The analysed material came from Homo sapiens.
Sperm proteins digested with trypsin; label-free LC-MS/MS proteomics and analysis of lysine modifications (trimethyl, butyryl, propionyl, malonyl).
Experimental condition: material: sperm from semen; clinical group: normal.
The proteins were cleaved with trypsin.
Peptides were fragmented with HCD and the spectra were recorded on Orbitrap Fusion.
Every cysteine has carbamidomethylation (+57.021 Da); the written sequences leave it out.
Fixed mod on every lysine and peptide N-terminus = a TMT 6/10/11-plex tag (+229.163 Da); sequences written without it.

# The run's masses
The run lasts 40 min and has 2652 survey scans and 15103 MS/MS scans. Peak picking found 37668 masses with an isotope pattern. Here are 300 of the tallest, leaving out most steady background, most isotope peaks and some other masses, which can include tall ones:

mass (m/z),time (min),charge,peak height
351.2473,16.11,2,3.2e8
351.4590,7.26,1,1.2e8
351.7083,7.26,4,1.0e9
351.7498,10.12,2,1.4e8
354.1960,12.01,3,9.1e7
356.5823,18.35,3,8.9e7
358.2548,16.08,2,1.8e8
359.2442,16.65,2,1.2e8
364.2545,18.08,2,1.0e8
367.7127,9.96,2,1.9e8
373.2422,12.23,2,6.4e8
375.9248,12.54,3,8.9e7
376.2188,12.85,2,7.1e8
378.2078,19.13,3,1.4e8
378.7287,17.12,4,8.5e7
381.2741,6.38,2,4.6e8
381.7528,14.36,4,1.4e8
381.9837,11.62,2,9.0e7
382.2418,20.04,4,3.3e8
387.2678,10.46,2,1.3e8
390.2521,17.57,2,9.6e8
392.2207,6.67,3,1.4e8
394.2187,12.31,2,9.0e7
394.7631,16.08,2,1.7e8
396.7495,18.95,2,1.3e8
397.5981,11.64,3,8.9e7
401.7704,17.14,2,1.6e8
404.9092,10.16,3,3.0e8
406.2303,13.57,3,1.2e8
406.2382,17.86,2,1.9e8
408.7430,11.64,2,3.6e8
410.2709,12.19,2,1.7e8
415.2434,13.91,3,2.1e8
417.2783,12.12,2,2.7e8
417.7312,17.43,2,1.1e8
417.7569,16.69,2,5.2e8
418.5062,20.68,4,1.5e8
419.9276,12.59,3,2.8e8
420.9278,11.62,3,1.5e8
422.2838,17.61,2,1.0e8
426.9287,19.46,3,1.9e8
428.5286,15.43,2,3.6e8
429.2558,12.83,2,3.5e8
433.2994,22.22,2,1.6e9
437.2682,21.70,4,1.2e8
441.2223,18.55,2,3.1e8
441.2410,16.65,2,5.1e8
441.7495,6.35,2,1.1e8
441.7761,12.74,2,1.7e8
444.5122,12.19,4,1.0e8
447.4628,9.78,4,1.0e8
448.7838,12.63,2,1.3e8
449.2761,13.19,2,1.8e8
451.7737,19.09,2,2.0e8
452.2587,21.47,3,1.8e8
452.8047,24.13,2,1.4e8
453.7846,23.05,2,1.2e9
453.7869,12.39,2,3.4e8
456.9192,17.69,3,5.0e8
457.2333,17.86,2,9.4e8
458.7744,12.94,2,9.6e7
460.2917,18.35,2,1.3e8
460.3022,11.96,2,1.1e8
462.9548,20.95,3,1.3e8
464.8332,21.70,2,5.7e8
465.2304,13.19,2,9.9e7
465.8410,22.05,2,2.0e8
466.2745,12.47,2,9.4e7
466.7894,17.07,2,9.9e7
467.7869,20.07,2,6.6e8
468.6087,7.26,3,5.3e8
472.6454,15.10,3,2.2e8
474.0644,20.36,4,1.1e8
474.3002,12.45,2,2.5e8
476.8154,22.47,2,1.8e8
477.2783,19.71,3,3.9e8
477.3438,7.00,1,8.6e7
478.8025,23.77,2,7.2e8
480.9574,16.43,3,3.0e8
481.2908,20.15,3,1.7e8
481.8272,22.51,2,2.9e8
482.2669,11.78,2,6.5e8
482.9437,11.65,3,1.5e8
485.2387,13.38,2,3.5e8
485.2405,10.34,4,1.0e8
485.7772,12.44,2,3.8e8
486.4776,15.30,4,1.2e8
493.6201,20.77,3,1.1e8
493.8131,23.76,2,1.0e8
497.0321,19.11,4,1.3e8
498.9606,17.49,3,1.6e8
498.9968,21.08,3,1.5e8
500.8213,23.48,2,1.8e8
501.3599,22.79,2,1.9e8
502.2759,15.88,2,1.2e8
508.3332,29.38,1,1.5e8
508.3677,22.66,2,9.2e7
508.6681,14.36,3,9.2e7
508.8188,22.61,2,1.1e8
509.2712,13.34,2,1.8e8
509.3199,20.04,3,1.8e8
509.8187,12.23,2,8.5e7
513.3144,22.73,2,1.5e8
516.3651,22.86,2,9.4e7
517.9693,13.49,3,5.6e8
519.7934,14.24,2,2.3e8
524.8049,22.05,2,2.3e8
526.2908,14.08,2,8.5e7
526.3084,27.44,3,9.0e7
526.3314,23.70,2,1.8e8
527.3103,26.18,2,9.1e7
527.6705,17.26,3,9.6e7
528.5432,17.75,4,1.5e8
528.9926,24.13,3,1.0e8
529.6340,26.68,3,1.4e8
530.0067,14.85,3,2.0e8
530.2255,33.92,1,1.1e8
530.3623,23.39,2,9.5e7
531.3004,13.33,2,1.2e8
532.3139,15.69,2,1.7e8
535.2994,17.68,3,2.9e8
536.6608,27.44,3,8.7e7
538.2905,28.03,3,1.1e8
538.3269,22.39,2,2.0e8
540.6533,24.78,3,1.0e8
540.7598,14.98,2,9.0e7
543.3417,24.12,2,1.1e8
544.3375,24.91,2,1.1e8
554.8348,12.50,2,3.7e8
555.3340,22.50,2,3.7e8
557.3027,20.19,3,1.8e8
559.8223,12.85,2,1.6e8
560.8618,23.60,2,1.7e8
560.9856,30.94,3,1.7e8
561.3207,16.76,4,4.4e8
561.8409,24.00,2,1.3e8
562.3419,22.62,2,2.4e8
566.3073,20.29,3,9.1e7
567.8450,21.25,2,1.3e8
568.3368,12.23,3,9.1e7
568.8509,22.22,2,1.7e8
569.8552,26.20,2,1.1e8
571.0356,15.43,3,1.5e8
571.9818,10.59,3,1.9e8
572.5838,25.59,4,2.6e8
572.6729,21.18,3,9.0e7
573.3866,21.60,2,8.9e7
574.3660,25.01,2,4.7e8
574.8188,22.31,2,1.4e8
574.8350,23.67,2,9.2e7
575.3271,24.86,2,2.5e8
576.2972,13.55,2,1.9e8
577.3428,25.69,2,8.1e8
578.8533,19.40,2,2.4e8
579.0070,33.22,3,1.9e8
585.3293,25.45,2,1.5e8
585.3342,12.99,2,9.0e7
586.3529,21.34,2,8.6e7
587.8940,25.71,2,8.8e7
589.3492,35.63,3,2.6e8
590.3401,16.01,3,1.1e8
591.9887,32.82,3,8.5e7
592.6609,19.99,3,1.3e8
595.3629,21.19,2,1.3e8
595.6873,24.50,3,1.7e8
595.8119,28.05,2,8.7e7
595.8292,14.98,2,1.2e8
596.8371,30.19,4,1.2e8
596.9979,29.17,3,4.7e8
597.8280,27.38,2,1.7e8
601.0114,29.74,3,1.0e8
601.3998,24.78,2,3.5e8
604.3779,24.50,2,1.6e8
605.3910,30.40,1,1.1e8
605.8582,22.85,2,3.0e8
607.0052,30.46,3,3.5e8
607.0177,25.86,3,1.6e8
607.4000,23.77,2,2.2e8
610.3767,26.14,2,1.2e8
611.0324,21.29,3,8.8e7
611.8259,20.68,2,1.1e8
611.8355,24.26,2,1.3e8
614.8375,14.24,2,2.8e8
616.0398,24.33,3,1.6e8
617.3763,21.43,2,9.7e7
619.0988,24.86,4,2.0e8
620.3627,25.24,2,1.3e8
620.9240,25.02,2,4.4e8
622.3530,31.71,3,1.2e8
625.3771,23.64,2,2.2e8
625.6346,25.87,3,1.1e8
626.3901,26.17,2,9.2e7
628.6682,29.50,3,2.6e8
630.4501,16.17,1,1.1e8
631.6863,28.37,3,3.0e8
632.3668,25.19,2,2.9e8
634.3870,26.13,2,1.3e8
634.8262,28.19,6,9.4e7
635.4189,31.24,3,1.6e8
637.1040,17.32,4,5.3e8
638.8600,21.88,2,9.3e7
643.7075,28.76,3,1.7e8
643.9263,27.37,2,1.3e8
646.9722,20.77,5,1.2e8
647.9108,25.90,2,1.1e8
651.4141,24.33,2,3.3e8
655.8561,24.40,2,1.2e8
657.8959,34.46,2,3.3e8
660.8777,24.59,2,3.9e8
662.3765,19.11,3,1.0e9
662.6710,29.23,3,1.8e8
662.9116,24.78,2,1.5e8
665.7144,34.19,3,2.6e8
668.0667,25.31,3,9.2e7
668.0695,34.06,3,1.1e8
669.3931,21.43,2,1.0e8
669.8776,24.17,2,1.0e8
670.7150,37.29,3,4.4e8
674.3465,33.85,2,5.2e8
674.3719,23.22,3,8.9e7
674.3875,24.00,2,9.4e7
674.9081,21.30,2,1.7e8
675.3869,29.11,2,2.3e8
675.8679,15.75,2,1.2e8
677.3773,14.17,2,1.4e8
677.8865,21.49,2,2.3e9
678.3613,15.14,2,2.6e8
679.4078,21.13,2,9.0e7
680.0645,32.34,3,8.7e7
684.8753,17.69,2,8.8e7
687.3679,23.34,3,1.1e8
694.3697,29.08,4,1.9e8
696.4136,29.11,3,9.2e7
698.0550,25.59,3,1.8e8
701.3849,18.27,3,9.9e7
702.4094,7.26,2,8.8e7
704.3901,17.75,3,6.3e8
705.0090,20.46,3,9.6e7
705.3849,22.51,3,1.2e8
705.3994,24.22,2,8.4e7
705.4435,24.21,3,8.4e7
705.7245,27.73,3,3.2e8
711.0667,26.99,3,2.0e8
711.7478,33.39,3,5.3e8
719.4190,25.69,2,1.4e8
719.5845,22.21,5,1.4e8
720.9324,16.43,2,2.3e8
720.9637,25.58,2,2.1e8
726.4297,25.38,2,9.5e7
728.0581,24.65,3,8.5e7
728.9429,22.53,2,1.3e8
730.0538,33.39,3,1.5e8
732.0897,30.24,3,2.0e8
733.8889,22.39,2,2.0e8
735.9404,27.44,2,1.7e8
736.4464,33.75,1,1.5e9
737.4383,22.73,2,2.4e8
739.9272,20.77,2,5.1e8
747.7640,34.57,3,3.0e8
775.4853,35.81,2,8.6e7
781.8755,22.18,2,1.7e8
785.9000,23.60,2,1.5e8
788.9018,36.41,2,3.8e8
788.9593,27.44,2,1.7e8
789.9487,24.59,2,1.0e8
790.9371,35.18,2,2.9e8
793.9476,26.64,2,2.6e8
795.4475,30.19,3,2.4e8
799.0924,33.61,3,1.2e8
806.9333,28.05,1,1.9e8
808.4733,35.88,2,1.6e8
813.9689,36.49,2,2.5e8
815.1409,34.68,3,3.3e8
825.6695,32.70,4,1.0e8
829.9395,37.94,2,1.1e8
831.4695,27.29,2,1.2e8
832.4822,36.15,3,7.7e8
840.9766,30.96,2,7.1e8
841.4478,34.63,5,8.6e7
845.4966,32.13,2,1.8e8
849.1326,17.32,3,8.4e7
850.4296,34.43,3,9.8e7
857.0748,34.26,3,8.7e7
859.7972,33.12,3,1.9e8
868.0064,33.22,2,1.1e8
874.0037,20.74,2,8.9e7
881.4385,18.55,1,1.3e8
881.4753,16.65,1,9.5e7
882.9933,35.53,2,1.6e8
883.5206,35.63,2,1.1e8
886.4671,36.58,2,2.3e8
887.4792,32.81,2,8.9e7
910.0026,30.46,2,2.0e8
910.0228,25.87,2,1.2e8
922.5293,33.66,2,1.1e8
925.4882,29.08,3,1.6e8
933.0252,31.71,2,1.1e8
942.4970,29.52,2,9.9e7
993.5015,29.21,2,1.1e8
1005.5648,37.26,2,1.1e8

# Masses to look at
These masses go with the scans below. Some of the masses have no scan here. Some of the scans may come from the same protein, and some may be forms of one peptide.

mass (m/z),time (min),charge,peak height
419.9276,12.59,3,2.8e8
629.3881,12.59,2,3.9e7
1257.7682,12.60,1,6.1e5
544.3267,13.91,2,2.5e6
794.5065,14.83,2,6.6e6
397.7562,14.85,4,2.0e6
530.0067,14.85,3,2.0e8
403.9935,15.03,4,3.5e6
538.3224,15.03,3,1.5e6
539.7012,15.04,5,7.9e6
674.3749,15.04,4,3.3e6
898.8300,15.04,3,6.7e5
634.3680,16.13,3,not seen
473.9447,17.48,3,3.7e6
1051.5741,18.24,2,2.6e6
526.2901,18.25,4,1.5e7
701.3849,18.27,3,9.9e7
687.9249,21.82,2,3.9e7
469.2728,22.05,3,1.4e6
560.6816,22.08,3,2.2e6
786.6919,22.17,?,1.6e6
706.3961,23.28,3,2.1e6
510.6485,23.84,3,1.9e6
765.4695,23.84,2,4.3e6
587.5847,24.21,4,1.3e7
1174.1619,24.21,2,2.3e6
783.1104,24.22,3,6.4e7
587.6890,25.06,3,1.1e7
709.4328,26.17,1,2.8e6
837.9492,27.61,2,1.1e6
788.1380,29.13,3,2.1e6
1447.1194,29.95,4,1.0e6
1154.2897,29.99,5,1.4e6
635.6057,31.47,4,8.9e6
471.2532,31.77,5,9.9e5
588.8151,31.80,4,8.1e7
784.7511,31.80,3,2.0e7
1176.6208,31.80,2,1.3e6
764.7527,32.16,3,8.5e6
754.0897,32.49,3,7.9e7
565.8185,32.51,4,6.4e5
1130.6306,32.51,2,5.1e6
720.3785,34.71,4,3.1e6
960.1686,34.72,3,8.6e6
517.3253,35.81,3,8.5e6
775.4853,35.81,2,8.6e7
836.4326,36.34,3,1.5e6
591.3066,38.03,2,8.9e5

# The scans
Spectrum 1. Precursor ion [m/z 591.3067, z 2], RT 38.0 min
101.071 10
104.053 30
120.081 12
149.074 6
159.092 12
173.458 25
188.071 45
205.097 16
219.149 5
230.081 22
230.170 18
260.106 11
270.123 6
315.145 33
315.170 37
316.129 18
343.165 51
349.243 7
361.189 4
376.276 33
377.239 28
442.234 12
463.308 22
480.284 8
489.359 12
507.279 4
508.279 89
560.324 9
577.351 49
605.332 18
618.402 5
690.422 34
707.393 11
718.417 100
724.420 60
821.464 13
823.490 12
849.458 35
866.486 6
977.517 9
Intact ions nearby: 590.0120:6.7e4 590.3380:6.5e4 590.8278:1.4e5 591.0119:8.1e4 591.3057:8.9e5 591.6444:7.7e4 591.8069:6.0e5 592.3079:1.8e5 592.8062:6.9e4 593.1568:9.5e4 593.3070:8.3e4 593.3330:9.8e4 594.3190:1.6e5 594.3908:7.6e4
Assignments:
101.071: imm Q
104.053: imm M
120.081: imm F
159.092: imm W
205.097: y1
230.170: intact tag
260.106: int MQ
315.145: y2-H2O
316.129: y2-NH3
349.243: a1
377.239: b1
480.284: a2
508.279: b2
605.332: b3
690.422: a4
718.417: b4
821.464: a5
849.458: b5
977.517: b6
Candidate peptides:
1) FMPIMQW, confident
From: Ubiquitin-like modifier-activating enzyme 1 (UBA1, P22314)

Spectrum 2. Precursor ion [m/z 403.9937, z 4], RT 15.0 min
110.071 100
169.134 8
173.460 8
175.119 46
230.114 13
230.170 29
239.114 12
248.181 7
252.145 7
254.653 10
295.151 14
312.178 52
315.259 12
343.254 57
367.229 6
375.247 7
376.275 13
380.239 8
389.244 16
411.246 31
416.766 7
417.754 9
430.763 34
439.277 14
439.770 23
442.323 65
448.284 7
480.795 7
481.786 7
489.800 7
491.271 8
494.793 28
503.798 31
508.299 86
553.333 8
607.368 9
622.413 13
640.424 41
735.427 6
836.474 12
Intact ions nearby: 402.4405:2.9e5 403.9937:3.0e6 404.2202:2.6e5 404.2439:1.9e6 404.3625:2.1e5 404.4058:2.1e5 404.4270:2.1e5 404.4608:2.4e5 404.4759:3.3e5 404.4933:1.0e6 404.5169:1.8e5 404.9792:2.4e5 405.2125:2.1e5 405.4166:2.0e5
Assignments:
110.071: imm H
175.119: y1
230.114: int TQ
230.170: intact tag
239.114: int TH
254.653: y4^2
295.151: y2-NH3
312.178: y2
315.259: a1
343.254: b1
380.239: b5-H2O^2
389.244: b5^2
411.246: y3
430.763: b6-H2O^2
439.770: b6^2
442.323: b2
491.271: y4-NH3
494.793: b7-H2O^2
503.798: b7^2
508.299: y4
553.333: b8^2
607.368: y5
622.413: b4-H2O
640.424: b4
735.427: y6
836.474: y7
Candidate peptides:
1) LVPTHTQVPVHR, confident
From: Sorting nexin-18 (SNX18, Q96RF0)

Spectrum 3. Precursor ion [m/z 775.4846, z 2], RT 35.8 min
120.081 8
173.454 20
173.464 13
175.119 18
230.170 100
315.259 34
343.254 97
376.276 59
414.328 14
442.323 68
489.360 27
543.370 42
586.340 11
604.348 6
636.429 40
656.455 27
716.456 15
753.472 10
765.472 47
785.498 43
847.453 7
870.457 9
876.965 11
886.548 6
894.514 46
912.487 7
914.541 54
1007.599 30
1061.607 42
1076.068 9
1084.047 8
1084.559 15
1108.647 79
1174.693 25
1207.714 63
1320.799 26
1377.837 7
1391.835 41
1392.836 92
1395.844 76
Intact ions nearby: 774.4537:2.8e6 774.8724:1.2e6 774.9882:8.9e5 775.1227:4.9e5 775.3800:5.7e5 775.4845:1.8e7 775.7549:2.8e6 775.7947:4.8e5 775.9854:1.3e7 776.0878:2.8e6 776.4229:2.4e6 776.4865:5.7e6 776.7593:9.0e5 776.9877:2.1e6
Assignments:
120.081: imm F
230.170: intact tag
315.259: a1
343.254: b1
376.276: y1
414.328: a2
442.323: b2
489.360: y2
543.370: b3
636.429: y3
656.455: b4
765.472: y4
785.498: b5
886.548: a6
894.514: y5
914.541: b6
1007.599: y6
1061.607: b7
1108.647: y7
1174.693: b8
1207.714: y8
Candidate peptides:
1) LVTLEEFLK, confident
From: Nucleobindin-2 (NUCB2, P80303)

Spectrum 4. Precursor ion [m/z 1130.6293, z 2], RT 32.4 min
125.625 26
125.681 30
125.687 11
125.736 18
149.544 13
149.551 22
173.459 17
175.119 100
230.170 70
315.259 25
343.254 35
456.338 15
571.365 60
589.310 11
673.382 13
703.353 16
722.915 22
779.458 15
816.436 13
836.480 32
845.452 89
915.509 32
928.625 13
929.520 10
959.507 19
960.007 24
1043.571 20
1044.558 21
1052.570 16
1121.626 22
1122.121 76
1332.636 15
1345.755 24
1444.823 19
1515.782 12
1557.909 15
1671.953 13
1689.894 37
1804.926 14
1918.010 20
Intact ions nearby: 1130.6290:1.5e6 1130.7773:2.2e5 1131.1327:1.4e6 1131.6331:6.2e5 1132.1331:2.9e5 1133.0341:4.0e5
Assignments:
175.119: y1
230.170: intact tag
315.259: a1
343.254: b1
456.338: b2
571.365: b3
589.310: y4
673.382: b7^2
703.353: y5
722.915: b8^2
779.458: b9^2
816.436: y6
836.480: b10^2
845.452: y11^2
915.509: y7
928.625: b4
929.520: b11^2
959.507: y13^2
960.007: y13^2 iso1
1043.571: b13^2
1121.626: precursor-H2O^2
1122.121: precursor-NH3^2
1332.636: y10
1345.755: b7
1444.823: b8
1557.909: b9
1671.953: b10
1689.894: y11
1804.926: y12
1918.010: y13
Candidate peptides:
1) ILDKCQEVINWLDR, confident
From: Heat shock-related 70 kDa protein 2 (HSPA2, P54652)

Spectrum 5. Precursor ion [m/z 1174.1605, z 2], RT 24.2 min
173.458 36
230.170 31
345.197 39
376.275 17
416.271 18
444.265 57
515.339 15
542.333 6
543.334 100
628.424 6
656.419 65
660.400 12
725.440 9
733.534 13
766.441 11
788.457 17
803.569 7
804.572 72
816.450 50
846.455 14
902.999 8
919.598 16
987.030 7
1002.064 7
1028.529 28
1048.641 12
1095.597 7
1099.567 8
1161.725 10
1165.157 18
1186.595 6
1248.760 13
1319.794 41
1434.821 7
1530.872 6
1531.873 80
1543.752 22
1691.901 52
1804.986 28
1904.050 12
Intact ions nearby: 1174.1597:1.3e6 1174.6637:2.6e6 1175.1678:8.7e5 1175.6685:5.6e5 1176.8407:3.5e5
Assignments:
230.170: intact tag
345.197: b1
376.275: y1
416.271: a2
444.265: b2
515.339: a3
543.334: b3
628.424: a4
656.419: b4
660.400: y8^2
733.534: y2
766.441: y10^2
788.457: a5
804.572: y3
816.450: b5
846.455: y11^2
902.999: y12^2
919.598: y4
1002.064: y14^2
1028.529: b7
1048.641: y5
1099.567: b8
1161.725: y6
1165.157: precursor-H2O^2
1186.595: b9
1248.760: y7
1319.794: y8
1434.821: y9
1531.873: y10
1543.752: b12
1691.901: y11
1804.986: y12
1904.050: y13
Candidate peptides:
1) DVVICPDASLEDAKK, confident
From: Parkinson disease protein 7 (PARK7, Q99497)

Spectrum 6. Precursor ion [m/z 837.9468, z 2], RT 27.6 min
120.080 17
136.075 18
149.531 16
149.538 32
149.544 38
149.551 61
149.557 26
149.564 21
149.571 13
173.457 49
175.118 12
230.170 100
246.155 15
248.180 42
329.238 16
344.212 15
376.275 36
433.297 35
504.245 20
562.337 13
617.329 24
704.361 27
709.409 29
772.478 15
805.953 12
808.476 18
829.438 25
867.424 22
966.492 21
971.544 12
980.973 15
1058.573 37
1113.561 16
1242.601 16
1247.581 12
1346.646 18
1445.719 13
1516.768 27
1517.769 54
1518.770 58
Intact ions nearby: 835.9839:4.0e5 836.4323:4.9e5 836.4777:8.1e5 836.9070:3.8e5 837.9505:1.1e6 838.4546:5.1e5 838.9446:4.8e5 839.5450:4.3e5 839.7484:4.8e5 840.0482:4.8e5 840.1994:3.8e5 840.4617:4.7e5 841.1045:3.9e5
Assignments:
120.080: imm F
136.075: imm Y
230.170: intact tag
344.212: b1
376.275: y1
433.297: y2
504.245: b2
562.337: y3
617.329: b3
704.361: b4
709.409: y4
808.476: y5
829.438: precursor-NH3^2
867.424: b5
966.492: b6
971.544: y6
1058.573: y7
1113.561: b7
1242.601: b8
Candidate peptides:
1) NCISYVFEGK, confident
From: Myotubularin-related protein 5 (SBF1, O95248)

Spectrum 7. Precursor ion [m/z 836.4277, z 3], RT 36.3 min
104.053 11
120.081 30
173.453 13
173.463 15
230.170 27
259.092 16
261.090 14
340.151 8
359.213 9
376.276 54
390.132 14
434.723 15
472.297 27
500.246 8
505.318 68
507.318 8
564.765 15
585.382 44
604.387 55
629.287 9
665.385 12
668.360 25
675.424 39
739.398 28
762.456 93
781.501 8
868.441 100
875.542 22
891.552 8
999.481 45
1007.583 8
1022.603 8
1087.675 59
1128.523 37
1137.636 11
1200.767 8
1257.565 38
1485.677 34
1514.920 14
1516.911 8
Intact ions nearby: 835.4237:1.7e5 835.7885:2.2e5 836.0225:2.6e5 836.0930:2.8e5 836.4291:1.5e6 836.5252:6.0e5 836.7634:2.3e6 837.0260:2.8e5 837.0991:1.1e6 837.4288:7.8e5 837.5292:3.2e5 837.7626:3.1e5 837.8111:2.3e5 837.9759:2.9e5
Assignments:
104.053: imm M
120.081: imm F
230.170: intact tag
259.092: int EE
261.090: int EM
376.276: y1
390.132: int EME
505.318: y2
604.387: y3
668.360: b3
675.424: y4
739.398: b4
762.456: y5
868.441: b5
875.542: y6
999.481: b6
1022.603: y7
1128.523: b7
1137.636: y8
1257.565: b8
1485.677: b10
Candidate peptides:
1) FYQAEMEELDFISAVEK, confident
From: Serpin B6 (SERPINB6, P35237)
Apparently also in the isolation window: ELLPVLISAMK [z=2] - b2 472.297, y2 507.318, b3 585.382, y4 665.385, b5 781.501, y6 891.552, y8 1087.675, y9 1200.767

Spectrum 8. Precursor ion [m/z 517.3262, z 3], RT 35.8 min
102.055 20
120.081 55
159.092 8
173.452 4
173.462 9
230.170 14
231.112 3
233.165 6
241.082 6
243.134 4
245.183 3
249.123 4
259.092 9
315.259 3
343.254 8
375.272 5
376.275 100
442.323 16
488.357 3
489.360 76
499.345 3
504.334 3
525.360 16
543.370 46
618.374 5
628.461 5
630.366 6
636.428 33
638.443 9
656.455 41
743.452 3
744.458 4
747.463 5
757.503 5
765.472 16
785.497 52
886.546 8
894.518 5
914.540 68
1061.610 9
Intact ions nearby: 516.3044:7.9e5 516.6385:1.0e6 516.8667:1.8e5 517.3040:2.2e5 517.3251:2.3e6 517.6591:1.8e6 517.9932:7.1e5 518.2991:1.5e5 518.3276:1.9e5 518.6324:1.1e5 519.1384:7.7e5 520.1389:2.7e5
The same neutral mass as scan 3, at another charge and at about the same time. Recurring here: that scan's b5, b6, b7, y1, y2, y3, y4 and y5.
Assignments:
102.055: imm E
120.081: imm F
230.170: intact tag
241.082: int EE-H2O
243.134: int LE
245.183: y2^2
259.092: int EE
315.259: a1
343.254: b1
376.275: y1
442.323: b2
489.360: y2
525.360: b3-H2O
543.370: b3
628.461: a4
636.428: y3
638.443: b4-H2O
656.455: b4
747.463: y4-H2O
757.503: a5
765.472: y4
785.497: b5
886.546: a6
894.518: y5
914.540: b6
1061.610: b7
Candidate peptides:
1) LVTLEEFLK, confident
From: Nucleobindin-2 (NUCB2, P80303)

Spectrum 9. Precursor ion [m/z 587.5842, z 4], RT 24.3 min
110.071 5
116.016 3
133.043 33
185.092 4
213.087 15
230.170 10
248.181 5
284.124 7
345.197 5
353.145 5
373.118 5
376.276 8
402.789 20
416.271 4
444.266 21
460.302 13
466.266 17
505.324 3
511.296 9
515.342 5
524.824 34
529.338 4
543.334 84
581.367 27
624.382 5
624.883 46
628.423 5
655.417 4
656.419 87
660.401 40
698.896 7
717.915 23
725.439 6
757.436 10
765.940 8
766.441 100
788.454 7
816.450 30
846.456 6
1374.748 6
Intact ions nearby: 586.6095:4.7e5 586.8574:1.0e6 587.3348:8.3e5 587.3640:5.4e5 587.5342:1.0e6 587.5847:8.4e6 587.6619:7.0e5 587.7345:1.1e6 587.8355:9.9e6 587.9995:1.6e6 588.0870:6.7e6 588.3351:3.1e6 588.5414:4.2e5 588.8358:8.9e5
Same neutral mass as scan 5, in a different charge state and at about the same time. The peaks in common include that scan's b2, b3, b4, b5, y1, y8^2, y10^2 and y11^2.
Assignments:
133.043: imm C(cam)
185.092: int PD-CO
213.087: int PD
230.170: intact tag
284.124: int PDA
345.197: b1
373.118: int CPD
376.276: y1
402.789: y3^2
416.271: a2
444.266: b2
460.302: y4^2
511.296: y10^3
515.342: a3
524.824: y5^2
543.334: b3
581.367: y6^2
624.883: y7^2
628.423: a4
656.419: b4
660.401: y8^2
717.915: y9^2
757.436: y10-H2O^2
766.441: y10^2
788.454: a5
816.450: b5
846.456: y11^2
Candidate peptides:
1) DVVICPDASLEDAKK, confident
From: Parkinson disease protein 7 (PARK7, Q99497)

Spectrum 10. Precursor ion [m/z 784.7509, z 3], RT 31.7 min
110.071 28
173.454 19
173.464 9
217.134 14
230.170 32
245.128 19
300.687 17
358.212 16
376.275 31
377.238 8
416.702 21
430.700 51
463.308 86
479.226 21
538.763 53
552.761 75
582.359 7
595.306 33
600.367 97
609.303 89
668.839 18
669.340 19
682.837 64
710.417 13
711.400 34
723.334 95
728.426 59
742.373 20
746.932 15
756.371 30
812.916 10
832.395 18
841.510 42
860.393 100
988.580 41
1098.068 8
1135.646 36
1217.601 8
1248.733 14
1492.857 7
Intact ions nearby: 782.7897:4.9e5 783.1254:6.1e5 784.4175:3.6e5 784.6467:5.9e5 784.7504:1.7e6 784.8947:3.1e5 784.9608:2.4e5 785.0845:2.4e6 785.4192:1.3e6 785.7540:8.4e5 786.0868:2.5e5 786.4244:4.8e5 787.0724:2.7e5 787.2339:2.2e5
Assignments:
110.071: imm H
217.134: int PF-CO
230.170: intact tag
245.128: int PF
300.687: y3^2
358.212: int PFL
376.275: y1
377.238: b1
430.700: b5^2
463.308: y2
479.226: b6^2
552.761: b7^2
582.359: y3-H2O
600.367: y3
609.303: b8^2
682.837: b9^2
710.417: y4-H2O
711.400: y4-NH3
723.334: b4
728.426: y4
746.932: y10^2
756.371: b10^2
812.916: b11^2
832.395: a5
841.510: y5
860.393: b5
988.580: y6
1135.646: y7
1217.601: b8
1248.733: y8
1492.857: y10
Candidate peptides:
1) FCADHPFLFFIQHSK, confident
From: Serpin B6 (SERPINB6, P35237)

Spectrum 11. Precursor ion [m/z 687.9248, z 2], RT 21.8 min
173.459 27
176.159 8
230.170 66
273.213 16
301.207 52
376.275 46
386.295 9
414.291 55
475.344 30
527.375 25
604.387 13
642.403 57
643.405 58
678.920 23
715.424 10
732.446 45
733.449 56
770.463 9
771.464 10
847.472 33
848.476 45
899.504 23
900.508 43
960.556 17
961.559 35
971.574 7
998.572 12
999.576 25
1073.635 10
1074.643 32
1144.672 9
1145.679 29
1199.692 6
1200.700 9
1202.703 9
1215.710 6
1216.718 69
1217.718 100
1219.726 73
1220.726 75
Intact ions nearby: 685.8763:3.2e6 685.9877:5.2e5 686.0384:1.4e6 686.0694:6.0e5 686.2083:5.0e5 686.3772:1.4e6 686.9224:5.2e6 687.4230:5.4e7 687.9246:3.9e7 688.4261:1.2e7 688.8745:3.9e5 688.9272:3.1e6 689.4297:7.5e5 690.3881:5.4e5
Assignments:
230.170: intact tag
273.213: a1
301.207: b1
376.275: y1
386.295: a2
414.291: b2
475.344: y2
527.375: b3
604.387: y3
642.403: b4
643.405: b4 iso1
715.424: y4-NH3
732.446: y4
733.449: y4 iso1
770.463: b5
771.464: b5 iso1
847.472: y5
848.476: y5 iso1
899.504: b6
900.508: b6 iso1
960.556: y6
961.559: y6 iso1
998.572: b7
999.576: b7 iso1
1073.635: y7
1074.643: y7 iso1
Candidate peptides:
1) ALIDQEVK with an M+1 precursor, fairly confident
From: Acyl-protein thioesterase 1 (LYPLA1, O75608)

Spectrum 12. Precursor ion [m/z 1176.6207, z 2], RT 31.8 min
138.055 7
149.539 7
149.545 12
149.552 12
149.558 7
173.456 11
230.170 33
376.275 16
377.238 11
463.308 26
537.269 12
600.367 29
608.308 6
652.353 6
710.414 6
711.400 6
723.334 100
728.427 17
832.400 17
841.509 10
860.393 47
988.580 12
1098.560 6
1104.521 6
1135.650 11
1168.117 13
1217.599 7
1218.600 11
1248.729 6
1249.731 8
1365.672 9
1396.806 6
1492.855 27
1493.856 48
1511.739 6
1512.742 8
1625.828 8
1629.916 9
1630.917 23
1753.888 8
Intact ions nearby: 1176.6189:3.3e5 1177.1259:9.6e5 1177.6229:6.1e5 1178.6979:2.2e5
The same neutral mass as scan 10, in a different charge state and at about the same time. Recurring here: scan 10's y2, y3, y4, y5, y6, y7, y8 and y10.
Assignments:
230.170: intact tag
376.275: y1
377.238: b1
463.308: y2
537.269: b2
600.367: y3
608.308: b3
652.353: int PFLFF
710.414: y4-H2O
711.400: y4-NH3
723.334: b4
728.427: y4
832.400: a5
841.509: y5
860.393: b5
988.580: y6
1104.521: b7
1135.650: y7
1168.117: precursor-NH3^2
1217.599: b8
1218.600: b8 iso1
1248.729: y8
1249.731: y8 iso1
1492.855: y10
1493.856: y10 iso1
1511.739: b10
1512.742: b10 iso1
1629.916: y11
Candidate peptides:
1) FCADHPFLFFIQHSK, confident
From: Serpin B6 (SERPINB6, P35237)

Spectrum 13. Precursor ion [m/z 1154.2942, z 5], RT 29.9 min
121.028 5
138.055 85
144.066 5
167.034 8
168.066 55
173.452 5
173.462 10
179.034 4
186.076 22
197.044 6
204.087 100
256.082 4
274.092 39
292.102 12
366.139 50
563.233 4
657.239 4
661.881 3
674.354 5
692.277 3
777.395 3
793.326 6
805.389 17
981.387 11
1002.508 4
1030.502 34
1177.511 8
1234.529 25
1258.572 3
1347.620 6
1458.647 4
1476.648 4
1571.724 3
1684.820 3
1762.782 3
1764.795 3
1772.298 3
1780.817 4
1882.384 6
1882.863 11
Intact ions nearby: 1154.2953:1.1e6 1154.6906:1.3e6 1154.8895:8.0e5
Assignments: no ion series assigned
Candidate peptides: no confident match

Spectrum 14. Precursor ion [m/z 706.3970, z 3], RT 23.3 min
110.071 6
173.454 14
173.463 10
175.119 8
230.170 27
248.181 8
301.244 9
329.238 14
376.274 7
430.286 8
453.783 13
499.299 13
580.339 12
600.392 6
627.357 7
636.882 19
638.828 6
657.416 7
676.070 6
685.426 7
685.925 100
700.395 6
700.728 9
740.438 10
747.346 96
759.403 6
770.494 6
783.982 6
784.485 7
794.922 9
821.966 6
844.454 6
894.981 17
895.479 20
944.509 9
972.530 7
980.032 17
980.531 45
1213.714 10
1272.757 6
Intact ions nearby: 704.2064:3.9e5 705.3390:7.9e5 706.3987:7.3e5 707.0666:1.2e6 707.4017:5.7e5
Assignments:
175.119: y1
230.170: intact tag
301.244: a1
329.238: b1
430.286: b2
600.392: b4
638.828: y9^2
657.416: b5
685.925: b10^2
700.395: precursor-H2O^3
700.728: precursor-NH3^3
747.346: y6
759.403: y12^2
770.494: b6
783.982: b12^2
784.485: b12^2 iso1
794.922: y13^2
844.454: y14^2
894.981: y15^2
895.479: y15^2 iso1
Candidate peptides:
1) VTVAGLAGKDPVQ[Deamidated]CSR, fairly confident
From: Parkinson disease protein 7 (PARK7, Q99497)

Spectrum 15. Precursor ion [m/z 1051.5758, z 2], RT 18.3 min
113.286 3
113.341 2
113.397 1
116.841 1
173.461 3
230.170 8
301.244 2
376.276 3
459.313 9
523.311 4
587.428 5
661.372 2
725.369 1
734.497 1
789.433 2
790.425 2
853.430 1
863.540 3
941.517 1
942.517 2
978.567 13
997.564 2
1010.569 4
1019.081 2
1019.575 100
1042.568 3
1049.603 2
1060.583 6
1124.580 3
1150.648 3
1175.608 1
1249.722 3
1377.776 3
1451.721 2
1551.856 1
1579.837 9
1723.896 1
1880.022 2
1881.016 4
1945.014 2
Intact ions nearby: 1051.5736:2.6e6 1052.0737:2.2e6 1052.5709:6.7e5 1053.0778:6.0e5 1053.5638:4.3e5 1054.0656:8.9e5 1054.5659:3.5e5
Assignments:
230.170: intact tag
376.276: y1
459.313: y2-CH4SO
523.311: y2
587.428: b1
661.372: y4-CH4SO
725.369: y4
734.497: b2
789.433: y5-CH4SO
790.425: b10^2
853.430: y5
863.540: b3
978.567: b4
1019.575: precursor-CH4SO^2
1042.568: precursor-H2O^2
1049.603: b5
1060.583: y8-CH4SO
1124.580: y8
1150.648: b6
1175.608: y9-CH4SO
1249.722: b7
1377.776: b8
1451.721: y11-CH4SO
1579.837: b10
Candidate peptides:
1) KFEDATVQSDM[Oxidation]K, confident
From: Heat shock-related 70 kDa protein 2 (HSPA2, P54652)

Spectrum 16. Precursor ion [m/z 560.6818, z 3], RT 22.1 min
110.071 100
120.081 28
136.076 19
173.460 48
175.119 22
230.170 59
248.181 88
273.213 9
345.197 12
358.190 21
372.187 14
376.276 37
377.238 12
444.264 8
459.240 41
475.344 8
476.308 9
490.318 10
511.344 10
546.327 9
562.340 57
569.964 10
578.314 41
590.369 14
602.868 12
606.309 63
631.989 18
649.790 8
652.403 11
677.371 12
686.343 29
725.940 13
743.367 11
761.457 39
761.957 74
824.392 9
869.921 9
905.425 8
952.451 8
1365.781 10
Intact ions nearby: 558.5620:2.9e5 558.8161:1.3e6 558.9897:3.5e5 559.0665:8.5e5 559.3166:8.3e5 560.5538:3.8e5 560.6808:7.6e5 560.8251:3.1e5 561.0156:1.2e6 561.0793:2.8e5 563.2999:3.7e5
Assignments: no ion series assigned
Candidate peptides: unassigned

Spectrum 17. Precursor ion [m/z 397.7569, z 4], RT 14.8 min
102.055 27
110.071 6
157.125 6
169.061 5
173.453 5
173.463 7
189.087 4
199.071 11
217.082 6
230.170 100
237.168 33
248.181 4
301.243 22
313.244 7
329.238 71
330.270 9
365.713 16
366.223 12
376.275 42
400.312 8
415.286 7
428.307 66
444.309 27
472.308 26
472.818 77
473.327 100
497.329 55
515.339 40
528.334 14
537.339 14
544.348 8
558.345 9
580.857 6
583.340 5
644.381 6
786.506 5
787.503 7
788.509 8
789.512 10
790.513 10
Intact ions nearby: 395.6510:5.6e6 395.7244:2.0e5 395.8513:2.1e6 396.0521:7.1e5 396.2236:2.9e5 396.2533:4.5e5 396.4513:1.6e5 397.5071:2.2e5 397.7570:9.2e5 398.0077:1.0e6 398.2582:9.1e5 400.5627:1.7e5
Assignments:
102.055: imm E
189.087: int SE-CO
199.071: int SE-H2O
217.082: int SE
230.170: intact tag
237.168: y2^2
301.243: a1
329.238: b1
376.275: y1
400.312: a2
415.286: int GK
428.307: b2
444.309: y4^2
472.308: int GGK
472.818: y5^2
473.327: y2
497.329: b3-H2O
515.339: b3
528.334: y6-H2O^2
537.339: y6^2
558.345: b7^2
580.857: y7^2
644.381: b4
Candidate peptides:
1) VVSEGGKPK, confident
From: Heat shock-related 70 kDa protein 2 (HSPA2, P54652) (or a close relative)

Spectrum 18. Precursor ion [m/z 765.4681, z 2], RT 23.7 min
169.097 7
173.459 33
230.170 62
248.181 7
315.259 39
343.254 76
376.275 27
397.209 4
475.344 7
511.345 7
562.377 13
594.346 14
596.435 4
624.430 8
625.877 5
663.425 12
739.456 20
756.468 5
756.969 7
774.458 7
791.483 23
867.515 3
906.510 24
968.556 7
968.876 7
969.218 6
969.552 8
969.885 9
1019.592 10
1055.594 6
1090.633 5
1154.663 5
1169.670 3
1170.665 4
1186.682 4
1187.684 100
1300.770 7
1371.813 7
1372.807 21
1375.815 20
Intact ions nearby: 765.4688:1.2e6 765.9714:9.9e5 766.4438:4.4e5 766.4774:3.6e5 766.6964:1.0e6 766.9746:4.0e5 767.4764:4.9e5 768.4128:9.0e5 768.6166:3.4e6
Assignments:
169.097: int PA
230.170: intact tag
315.259: a1
343.254: b1
376.275: y1
397.209: int PAID
475.344: y2
511.345: b3
562.377: y3
594.346: y9^2
596.435: a4
624.430: b4
663.425: y4
739.456: b5
756.468: precursor-H2O^2
756.969: precursor-H2O^2 iso1
774.458: y5-NH3
791.483: y5
867.515: b6
906.510: y6
968.556: b7
969.552: b7 iso1
1019.592: y7
1055.594: b8
1090.633: y8
1154.663: b9
1169.670: y9-H2O
1170.665: y9-NH3
1187.684: y9
Candidate peptides:
1) LPAIDQTSVK, confident
From: Probable E3 ubiquitin-protein ligase MARCHF10 (MARCHF10, Q8NA82)

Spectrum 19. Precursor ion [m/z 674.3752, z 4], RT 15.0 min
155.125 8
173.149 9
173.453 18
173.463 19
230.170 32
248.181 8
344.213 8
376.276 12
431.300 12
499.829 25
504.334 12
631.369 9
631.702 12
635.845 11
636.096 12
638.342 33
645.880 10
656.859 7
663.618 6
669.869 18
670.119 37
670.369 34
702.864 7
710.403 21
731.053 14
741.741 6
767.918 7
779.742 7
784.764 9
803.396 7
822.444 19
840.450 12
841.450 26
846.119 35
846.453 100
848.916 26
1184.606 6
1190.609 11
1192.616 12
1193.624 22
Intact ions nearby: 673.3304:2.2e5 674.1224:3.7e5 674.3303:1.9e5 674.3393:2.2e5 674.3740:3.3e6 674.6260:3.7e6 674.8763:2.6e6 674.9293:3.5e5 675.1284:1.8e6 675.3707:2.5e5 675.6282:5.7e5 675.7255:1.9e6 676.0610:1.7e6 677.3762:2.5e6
Assignments:
230.170: intact tag
344.213: b1
376.276: y1
431.300: y3^2
499.829: y4^2
504.334: y2
631.369: y9^3
631.702: y9^3 iso1
638.342: b7^2
645.880: y6^2
669.869: precursor-H2O^4
670.119: precursor-NH3^4
670.369: precursor-NH3^4 iso1
702.864: b8^2
710.403: y7^2
731.053: b12^3
741.741: y12^3
767.918: y8^2
803.396: b5
848.916: b10^2
Candidate peptides:
1) NQMAEKDEYEHKQK, confident
From: Heat shock-related 70 kDa protein 2 (HSPA2, P54652)

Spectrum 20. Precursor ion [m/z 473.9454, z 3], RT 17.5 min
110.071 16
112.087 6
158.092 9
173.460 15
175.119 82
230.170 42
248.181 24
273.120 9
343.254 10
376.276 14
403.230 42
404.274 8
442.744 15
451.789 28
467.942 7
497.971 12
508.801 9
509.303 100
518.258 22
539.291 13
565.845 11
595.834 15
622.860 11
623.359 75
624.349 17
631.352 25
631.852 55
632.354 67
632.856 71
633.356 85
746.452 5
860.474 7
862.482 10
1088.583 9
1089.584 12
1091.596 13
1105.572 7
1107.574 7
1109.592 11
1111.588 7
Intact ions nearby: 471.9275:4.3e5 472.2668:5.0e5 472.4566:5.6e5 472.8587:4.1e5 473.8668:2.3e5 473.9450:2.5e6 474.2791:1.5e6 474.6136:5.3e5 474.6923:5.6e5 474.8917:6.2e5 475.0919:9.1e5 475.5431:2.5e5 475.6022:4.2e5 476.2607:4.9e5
Assignments:
112.087: imm R-NH3
158.092: y1-NH3
175.119: y1
230.170: intact tag
273.120: y2-NH3
343.254: b1
403.230: y3
451.789: b4^2
467.942: precursor-H2O^3
509.303: b5^2
518.258: y4
539.291: y7^2
565.845: b6^2
623.359: b7^2
Candidate peptides:
1) LSKDDIDR, confident
From: Heat shock-related 70 kDa protein 2 (HSPA2, P54652)

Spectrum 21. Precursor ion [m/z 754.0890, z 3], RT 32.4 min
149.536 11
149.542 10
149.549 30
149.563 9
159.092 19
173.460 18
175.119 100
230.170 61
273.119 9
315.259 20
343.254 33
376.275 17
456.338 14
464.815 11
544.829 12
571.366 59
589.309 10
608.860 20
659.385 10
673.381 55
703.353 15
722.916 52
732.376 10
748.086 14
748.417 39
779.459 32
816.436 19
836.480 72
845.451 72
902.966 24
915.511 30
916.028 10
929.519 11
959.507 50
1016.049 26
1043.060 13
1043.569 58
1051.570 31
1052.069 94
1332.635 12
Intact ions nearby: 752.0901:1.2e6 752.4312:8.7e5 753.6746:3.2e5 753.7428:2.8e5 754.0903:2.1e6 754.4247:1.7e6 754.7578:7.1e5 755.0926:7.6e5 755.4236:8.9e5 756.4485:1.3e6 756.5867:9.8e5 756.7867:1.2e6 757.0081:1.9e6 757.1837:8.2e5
Same neutral mass as scan 4, in a different charge state and at about the same time. Shared peaks include scan 4's y1, y4, y5, y6, y7, y10, y11^2 and y13^2.
Assignments:
159.092: imm W
175.119: y1
230.170: intact tag
273.119: y2-NH3
315.259: a1
343.254: b1
456.338: b2
464.815: b4^2
544.829: b5^2
571.366: b3
589.309: y4
608.860: b6^2
673.381: b7^2
703.353: y5
722.916: b8^2
748.086: precursor-H2O^3
748.417: precursor-NH3^3
779.459: b9^2
816.436: y6
836.480: b10^2
845.451: y11^2
902.966: y12^2
915.511: y7
929.519: b11^2
959.507: y13^2
1043.569: b13^2
1332.635: y10
Candidate peptides:
1) ILDKCQEVINWLDR, confident
From: Heat shock-related 70 kDa protein 2 (HSPA2, P54652)

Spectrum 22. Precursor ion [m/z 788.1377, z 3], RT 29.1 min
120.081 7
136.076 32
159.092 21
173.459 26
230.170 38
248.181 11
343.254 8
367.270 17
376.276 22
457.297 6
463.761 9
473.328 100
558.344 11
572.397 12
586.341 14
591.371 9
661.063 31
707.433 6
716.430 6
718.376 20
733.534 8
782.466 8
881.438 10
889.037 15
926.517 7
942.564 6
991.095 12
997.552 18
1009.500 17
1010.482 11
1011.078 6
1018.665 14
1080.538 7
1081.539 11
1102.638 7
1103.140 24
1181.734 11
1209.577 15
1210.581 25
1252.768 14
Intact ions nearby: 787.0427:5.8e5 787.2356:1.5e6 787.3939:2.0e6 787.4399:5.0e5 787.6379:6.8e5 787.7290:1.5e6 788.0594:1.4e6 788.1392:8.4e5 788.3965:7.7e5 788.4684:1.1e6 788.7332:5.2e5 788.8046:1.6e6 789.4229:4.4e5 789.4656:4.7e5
Assignments:
136.076: imm Y
230.170: intact tag
343.254: b1
367.270: y2^2
376.276: y1
457.297: b2
558.344: a3
586.341: b3
591.371: y6^2
733.534: y2
782.466: precursor-NH3^3
889.037: y13^2
926.517: b7
997.552: b8
1018.665: y5
1181.734: y6
1252.768: y7
Candidate peptides:
1) INEPTAAAIAYGLDKK, confident
From: Heat shock-related 70 kDa protein 2 (HSPA2, P54652) (or a close relative)

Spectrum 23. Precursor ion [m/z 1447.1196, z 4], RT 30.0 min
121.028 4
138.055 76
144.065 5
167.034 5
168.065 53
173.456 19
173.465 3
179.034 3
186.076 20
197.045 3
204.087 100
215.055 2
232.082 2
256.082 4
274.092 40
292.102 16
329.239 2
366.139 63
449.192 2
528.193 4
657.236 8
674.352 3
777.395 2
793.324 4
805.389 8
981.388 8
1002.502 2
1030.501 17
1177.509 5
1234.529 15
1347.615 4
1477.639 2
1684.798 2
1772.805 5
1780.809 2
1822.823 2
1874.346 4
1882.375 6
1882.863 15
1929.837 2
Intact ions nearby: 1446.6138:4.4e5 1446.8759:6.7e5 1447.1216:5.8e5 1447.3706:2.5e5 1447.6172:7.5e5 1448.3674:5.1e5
Assignments:
138.055: HexNAc fragment
144.065: HexNAc fragment
168.065: HexNAc-2H2O
186.076: HexNAc-H2O
204.087: HexNAc
329.239: b1
366.139: HexHexNAc
449.192: y3
528.193: Hex2HexNAc
674.352: b4
777.395: a5
793.324: y6
805.389: b5
981.388: y8
1002.502: a7
1030.501: b7
1177.509: y10
1234.529: y11
1347.615: y12
1780.809: Y0^2
1882.375: Y1^2
1882.863: Y1^2 iso1
Candidate peptides:
1) VQGCMPQPGCNLLNGTQEIGPVGMTENCNR plus an N-glycan near 2223 Da; its composition is open, taking the precursor as the M+2 isotope peak, fairly confident
From: CD177 antigen (CD177, Q8N6Q3)

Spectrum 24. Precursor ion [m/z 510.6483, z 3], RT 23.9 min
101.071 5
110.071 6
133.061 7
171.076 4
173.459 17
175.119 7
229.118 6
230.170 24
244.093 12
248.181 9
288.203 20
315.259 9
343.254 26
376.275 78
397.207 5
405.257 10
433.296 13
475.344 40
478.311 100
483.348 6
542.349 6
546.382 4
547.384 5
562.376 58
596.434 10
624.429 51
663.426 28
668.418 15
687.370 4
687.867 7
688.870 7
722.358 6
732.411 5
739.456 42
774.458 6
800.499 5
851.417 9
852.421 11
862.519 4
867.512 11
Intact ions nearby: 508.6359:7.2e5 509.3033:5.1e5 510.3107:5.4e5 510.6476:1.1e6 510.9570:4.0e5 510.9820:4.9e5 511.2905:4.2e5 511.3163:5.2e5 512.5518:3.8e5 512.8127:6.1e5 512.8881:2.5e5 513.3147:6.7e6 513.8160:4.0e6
The same neutral mass as scan 18, in a different charge state and at about the same time. Recurring here: that scan's b1, b4, b5, b6, y1, y2, y3 and y4.
Assignments:
101.071: imm Q
229.118: int ID
230.170: intact tag
244.093: int DQ
315.259: a1
343.254: b1
376.275: y1
397.207: int PAID
475.344: y2
483.348: a3
562.376: y3
596.434: a4
624.429: b4
663.426: y4
739.456: b5
774.458: y5-NH3
867.512: b6
Candidate peptides:
1) LPAIDQTSVK, confident
From: Probable E3 ubiquitin-protein ligase MARCHF10 (MARCHF10, Q8NA82)

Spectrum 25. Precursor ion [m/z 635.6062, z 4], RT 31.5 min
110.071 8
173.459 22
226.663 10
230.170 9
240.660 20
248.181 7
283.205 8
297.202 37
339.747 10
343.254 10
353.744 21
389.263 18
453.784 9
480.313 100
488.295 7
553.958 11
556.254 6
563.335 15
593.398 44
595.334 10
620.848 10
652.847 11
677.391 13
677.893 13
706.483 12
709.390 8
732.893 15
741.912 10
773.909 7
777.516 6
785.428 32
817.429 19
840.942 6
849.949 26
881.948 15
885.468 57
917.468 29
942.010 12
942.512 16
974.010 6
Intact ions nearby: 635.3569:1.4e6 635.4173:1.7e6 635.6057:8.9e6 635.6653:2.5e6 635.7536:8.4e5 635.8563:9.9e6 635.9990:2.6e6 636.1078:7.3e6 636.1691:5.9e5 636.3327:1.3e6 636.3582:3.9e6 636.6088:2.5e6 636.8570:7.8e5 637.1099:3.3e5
Assignments:
110.071: imm H
230.170: intact tag
240.660: b2^2
297.202: b3^2
343.254: b1
353.744: b4^2
389.263: b5^2
453.784: b6^2
480.313: b2
488.295: b7-H2O^2
556.254: y4
563.335: y7-CH4SO^2
593.398: b3
595.334: y7^2
620.848: y8-CH4SO^2
652.847: y8^2
677.391: y9-CH4SO^2
677.893: y9-CH4SO^2 iso1
706.483: b4
709.390: y9^2
741.912: y10-CH4SO^2
773.909: y10^2
777.516: b5
785.428: y11-CH4SO^2
817.429: y11^2
849.949: y12-CH4SO^2
881.948: y12^2
885.468: y13-CH4SO^2
917.468: y13^2
942.010: y14-CH4SO^2
942.512: y14-CH4SO^2 iso1
974.010: y14^2
Candidate peptides:
1) LHLLAESEIDKYLYAM[Oxidation]R, confident
From: Isoform 3 of Hexokinase-1 (HK1, P19367-3)

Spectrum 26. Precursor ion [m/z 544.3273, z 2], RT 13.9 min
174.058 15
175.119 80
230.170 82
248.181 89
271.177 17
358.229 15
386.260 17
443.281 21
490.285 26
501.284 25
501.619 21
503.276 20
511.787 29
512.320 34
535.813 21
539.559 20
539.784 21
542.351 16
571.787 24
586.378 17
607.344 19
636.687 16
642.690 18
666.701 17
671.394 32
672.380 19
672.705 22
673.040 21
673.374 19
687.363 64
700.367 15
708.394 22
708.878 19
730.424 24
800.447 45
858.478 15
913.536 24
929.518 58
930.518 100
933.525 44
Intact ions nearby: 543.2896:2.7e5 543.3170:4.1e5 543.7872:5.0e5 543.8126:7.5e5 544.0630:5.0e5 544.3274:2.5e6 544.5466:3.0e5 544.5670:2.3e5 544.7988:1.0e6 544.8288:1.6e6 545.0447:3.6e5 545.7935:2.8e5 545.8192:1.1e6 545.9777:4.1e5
Assignments:
175.119: y1
230.170: intact tag
271.177: y2-NH3
358.229: b1
512.320: y4-NH3
535.813: precursor-NH3^2
687.363: b4
730.424: y6
800.447: b5
913.536: b6
Candidate peptides:
1) QSNQILR, fairly confident
From: NF-kappa-B essential modulator (IKBKG, Q9Y6K9)

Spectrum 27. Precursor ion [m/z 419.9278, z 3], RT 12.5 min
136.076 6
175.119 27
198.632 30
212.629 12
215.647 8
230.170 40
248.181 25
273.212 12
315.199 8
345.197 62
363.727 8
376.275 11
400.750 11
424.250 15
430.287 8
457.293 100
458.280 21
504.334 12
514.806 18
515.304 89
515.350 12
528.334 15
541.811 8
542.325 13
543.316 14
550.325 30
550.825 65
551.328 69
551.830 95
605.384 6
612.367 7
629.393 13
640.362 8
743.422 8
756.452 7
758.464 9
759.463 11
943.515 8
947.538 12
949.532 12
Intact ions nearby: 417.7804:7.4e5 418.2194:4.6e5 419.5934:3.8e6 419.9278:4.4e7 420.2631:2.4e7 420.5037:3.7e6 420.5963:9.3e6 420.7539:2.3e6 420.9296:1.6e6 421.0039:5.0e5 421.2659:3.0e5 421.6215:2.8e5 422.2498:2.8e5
Assignments:
175.119: y1
230.170: intact tag
315.199: y3-NH3^2
345.197: b1
363.727: y4-NH3^2
400.750: y5^2
430.287: a2
457.293: y6^2
458.280: b2
515.304: b3
515.350: y2-NH3
542.325: b6^2
629.393: y3-NH3
Candidate peptides:
1) DIGPNKR, confident
From: Heat shock-related 70 kDa protein 2 (HSPA2, P54652)

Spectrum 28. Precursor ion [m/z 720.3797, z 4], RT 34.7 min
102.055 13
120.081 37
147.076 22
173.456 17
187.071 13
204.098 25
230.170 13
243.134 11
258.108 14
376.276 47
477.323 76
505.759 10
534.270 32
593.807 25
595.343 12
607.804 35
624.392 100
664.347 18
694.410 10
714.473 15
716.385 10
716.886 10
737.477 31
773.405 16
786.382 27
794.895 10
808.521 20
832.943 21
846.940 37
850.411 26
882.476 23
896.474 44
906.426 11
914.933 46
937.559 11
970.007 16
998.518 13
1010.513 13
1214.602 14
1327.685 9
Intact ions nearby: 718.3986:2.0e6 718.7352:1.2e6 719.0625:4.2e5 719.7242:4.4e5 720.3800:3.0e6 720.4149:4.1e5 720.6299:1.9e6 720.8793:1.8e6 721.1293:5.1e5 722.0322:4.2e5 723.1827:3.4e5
Assignments:
102.055: imm E
120.081: imm F
230.170: intact tag
243.134: int EL
258.108: int EQ
376.276: y1
477.323: y2
505.759: b7^2
534.270: b8^2
595.343: b3
607.804: b9^2
624.392: y3
664.347: b10^2
694.410: b4
737.477: y4
786.382: b12^2
808.521: y5
850.411: b13^2
906.426: b14-NH3^2
914.933: b14^2
937.559: y6
1010.513: b7
1214.602: b9
1327.685: b10
Candidate peptides:
1) LHDVNSDGFLDEQELEALFTK, confident
From: Nucleobindin-2 (NUCB2, P80303)

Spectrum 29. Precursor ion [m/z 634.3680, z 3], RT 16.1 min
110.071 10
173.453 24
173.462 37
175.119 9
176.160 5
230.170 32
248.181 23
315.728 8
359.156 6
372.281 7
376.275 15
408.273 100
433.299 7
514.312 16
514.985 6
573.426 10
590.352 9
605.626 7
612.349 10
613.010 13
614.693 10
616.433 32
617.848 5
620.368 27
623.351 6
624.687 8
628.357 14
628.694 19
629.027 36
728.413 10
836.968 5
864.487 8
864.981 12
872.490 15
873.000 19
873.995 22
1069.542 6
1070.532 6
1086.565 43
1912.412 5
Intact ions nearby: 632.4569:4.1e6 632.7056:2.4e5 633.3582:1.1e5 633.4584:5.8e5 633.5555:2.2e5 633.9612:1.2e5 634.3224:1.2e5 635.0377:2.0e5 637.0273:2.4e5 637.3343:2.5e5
Assignments: no ion series assigned
Candidate peptides: no confident match

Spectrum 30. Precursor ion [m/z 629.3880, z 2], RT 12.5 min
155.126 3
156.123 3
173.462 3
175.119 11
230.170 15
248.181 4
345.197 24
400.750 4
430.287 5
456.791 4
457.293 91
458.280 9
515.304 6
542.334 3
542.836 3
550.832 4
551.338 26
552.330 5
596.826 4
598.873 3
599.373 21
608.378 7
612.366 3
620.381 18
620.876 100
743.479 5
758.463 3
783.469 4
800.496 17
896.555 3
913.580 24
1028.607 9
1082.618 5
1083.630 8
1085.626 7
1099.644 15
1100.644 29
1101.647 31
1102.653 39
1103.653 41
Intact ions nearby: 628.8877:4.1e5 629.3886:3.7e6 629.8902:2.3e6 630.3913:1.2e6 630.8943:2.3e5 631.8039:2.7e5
Same neutral mass as scan 27, in a different charge state and at about the same time. The peaks in common include that scan's b1, b2, b3, b6^2, y1, y5^2 and y6^2.
Assignments:
175.119: y1
230.170: intact tag
345.197: b1
400.750: y5^2
430.287: a2
457.293: y6^2
458.280: b2
515.304: b3
542.334: b6^2
542.836: b6^2 iso1
620.381: precursor-H2O^2
620.876: precursor-NH3^2
743.479: y4
783.469: y5-NH3
800.496: y5
896.555: y6-NH3
913.580: y6
Candidate peptides:
1) DIGPNKR, confident
From: Heat shock-related 70 kDa protein 2 (HSPA2, P54652)

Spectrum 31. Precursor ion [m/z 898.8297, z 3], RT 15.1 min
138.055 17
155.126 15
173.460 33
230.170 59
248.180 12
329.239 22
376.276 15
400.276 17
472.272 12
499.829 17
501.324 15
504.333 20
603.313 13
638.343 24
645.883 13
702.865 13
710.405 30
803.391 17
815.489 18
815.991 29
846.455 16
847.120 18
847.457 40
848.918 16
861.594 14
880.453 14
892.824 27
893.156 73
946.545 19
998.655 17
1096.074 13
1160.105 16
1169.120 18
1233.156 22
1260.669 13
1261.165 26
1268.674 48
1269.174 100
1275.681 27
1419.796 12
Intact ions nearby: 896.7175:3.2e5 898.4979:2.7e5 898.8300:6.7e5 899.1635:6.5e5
Same neutral mass as scan 19, in a different charge state and at about the same time. Shared peaks include that scan's b7^2, b8^2, b10^2, y1, y2, y4^2, y6^2 and y7^2.
Assignments:
230.170: intact tag
376.276: y1
472.272: b2
499.829: y4^2
504.333: y2
603.313: b3
638.343: b7^2
645.883: y6^2
702.865: b8^2
710.405: y7^2
803.391: b5
848.918: b10^2
861.594: y3
892.824: precursor-H2O^3
893.156: precursor-NH3^3
946.545: y9^2
998.655: y4
1096.074: b12^2
1160.105: b13^2
1275.681: b7
1419.796: y7
Candidate peptides:
1) NQMAEKDEYEHKQK, confident
From: Heat shock-related 70 kDa protein 2 (HSPA2, P54652)

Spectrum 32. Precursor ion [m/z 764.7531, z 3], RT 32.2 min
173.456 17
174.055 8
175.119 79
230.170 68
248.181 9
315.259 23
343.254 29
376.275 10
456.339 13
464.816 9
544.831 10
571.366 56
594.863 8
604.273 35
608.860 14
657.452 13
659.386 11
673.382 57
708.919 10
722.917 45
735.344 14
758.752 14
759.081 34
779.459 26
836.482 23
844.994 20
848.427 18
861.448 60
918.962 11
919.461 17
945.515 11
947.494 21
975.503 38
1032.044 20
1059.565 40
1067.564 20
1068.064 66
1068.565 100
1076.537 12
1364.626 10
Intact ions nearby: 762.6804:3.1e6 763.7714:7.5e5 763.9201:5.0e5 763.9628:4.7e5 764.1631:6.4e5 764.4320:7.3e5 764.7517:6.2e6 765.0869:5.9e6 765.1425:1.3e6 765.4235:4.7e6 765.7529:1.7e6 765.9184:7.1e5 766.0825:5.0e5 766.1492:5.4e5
Relative to scan 21, this peptide measures about 31.99 Da heavier. Shared peaks include that scan's b4^2, b5^2, b6^2, b7^2, b8^2, b9^2, b10^2 and y1. Shifted by that mass, divided by the ion's charge: that scan's b11^2 to 945.515, b13^2 to 1059.565, y5 to 735.344, y6 to 848.427, y7 to 947.494.
Assignments:
175.119: y1
230.170: intact tag
315.259: a1
343.254: b1
456.339: b2
464.816: b4^2
544.831: b5^2
571.366: b3
604.273: y4-NH3
608.860: b6^2
673.382: b7^2
722.917: b8^2
735.344: y5
758.752: precursor-H2O^3
759.081: precursor-NH3^3
779.459: b9^2
836.482: b10^2
848.427: y6
861.448: y11^2
918.962: y12^2
919.461: y12^2 iso1
945.515: b11^2
947.494: y7
975.503: y13^2
1059.565: b13^2
1076.537: y8
1364.626: y10
Candidate peptides:
1) ILDKCQEVINW[Dioxidation]LDR, fairly confident
From: Heat shock-related 70 kDa protein 2 (HSPA2, P54652)

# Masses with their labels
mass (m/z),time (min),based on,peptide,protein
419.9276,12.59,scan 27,DIGPNKR,HSPA2
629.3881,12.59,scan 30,DIGPNKR,HSPA2
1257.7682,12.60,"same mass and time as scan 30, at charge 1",DIGPNKR,HSPA2
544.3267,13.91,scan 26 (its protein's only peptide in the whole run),QSNQILR,IKBKG (rests on one peptide)
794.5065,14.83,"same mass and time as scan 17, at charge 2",VVSEGGKPK,HSPA2 (or a close relative)
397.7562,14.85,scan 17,VVSEGGKPK,HSPA2 (or a close relative)
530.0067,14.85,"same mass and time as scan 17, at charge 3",VVSEGGKPK,HSPA2 (or a close relative)
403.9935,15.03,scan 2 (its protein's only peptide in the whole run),LVPTHTQVPVHR,SNX18 (rests on one peptide)
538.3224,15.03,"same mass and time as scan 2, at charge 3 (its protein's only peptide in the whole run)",LVPTHTQVPVHR,SNX18 (rests on one peptide)
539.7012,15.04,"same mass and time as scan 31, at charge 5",NQMAEKDEYEHKQK,HSPA2
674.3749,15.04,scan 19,NQMAEKDEYEHKQK,HSPA2
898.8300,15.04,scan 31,NQMAEKDEYEHKQK,HSPA2
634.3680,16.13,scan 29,unassigned,-
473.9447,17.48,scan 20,LSKDDIDR,HSPA2
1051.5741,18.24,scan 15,KFEDATVQSDM[Oxidation]K,HSPA2
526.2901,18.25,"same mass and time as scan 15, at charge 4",KFEDATVQSDM[Oxidation]K,HSPA2
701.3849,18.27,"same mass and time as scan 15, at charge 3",KFEDATVQSDM[Oxidation]K,HSPA2
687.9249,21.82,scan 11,ALIDQEVK with an M+1 precursor,LYPLA1
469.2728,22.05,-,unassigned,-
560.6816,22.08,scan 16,unassigned,-
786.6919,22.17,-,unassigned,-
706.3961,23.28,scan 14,VTVAGLAGKDPVQ[Deamidated]CSR,PARK7
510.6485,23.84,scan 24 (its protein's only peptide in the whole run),LPAIDQTSVK,MARCHF10 (rests on one peptide)
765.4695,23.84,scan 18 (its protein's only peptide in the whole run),LPAIDQTSVK,MARCHF10 (rests on one peptide)
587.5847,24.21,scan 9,DVVICPDASLEDAKK,PARK7
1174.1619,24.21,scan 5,DVVICPDASLEDAKK,PARK7
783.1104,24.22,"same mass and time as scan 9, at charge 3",DVVICPDASLEDAKK,PARK7
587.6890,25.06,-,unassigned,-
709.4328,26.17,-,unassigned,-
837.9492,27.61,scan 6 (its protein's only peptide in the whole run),NCISYVFEGK,SBF1 (rests on one peptide)
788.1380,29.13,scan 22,INEPTAAAIAYGLDKK,HSPA2 (or a close relative)
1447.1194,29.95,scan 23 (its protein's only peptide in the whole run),"VQGCMPQPGCNLLNGTQEIGPVGMTENCNR with an N-glycan of about 2223 Da, composition not settled, taking the precursor as the M+2 isotope peak",CD177 (rests on one peptide)
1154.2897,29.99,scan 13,unassigned,-
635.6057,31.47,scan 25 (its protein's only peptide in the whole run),LHLLAESEIDKYLYAM[Oxidation]R,HK1 (rests on one peptide)
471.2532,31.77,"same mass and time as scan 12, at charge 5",FCADHPFLFFIQHSK,SERPINB6
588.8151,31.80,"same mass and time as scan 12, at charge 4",FCADHPFLFFIQHSK,SERPINB6
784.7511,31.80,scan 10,FCADHPFLFFIQHSK,SERPINB6
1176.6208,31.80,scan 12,FCADHPFLFFIQHSK,SERPINB6
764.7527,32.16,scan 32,ILDKCQEVINW[Dioxidation]LDR,HSPA2
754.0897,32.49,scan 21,ILDKCQEVINWLDR,HSPA2
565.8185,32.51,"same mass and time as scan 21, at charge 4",ILDKCQEVINWLDR,HSPA2
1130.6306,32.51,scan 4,ILDKCQEVINWLDR,HSPA2
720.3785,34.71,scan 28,LHDVNSDGFLDEQELEALFTK,NUCB2
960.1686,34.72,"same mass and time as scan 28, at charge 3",LHDVNSDGFLDEQELEALFTK,NUCB2
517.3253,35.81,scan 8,LVTLEEFLK,NUCB2
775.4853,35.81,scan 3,LVTLEEFLK,NUCB2
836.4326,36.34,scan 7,FYQAEMEELDFISAVEK,SERPINB6
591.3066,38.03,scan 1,FMPIMQW,UBA1

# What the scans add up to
- Scans 3, 8 and 28: 2 peptides of Nucleobindin-2 (NUCB2, P80303). These scans cover residues 252-272 and 312-320 of its 420 residues.
- Scans 4, 15, 17, 19, 20, 21, 22, 27, 30, 31 and 32: 7 peptides of Heat shock-related 70 kDa protein 2 (HSPA2, P54652). These scans cover residues 78-89, 95-103, 174-189, 255-261, 513-520 and 573-600 of its 639 residues. 2 of the peptides could also come from a close relative.
- Scans 5, 9 and 14: 2 peptides of Parkinson disease protein 7 (PARK7, Q99497). These scans cover residues 33-63 of its 189 residues.
- Scans 7, 10 and 12: 2 peptides of Serpin B6 (SERPINB6, P35237). These scans cover residues 113-129 and 349-363 of its 376 residues.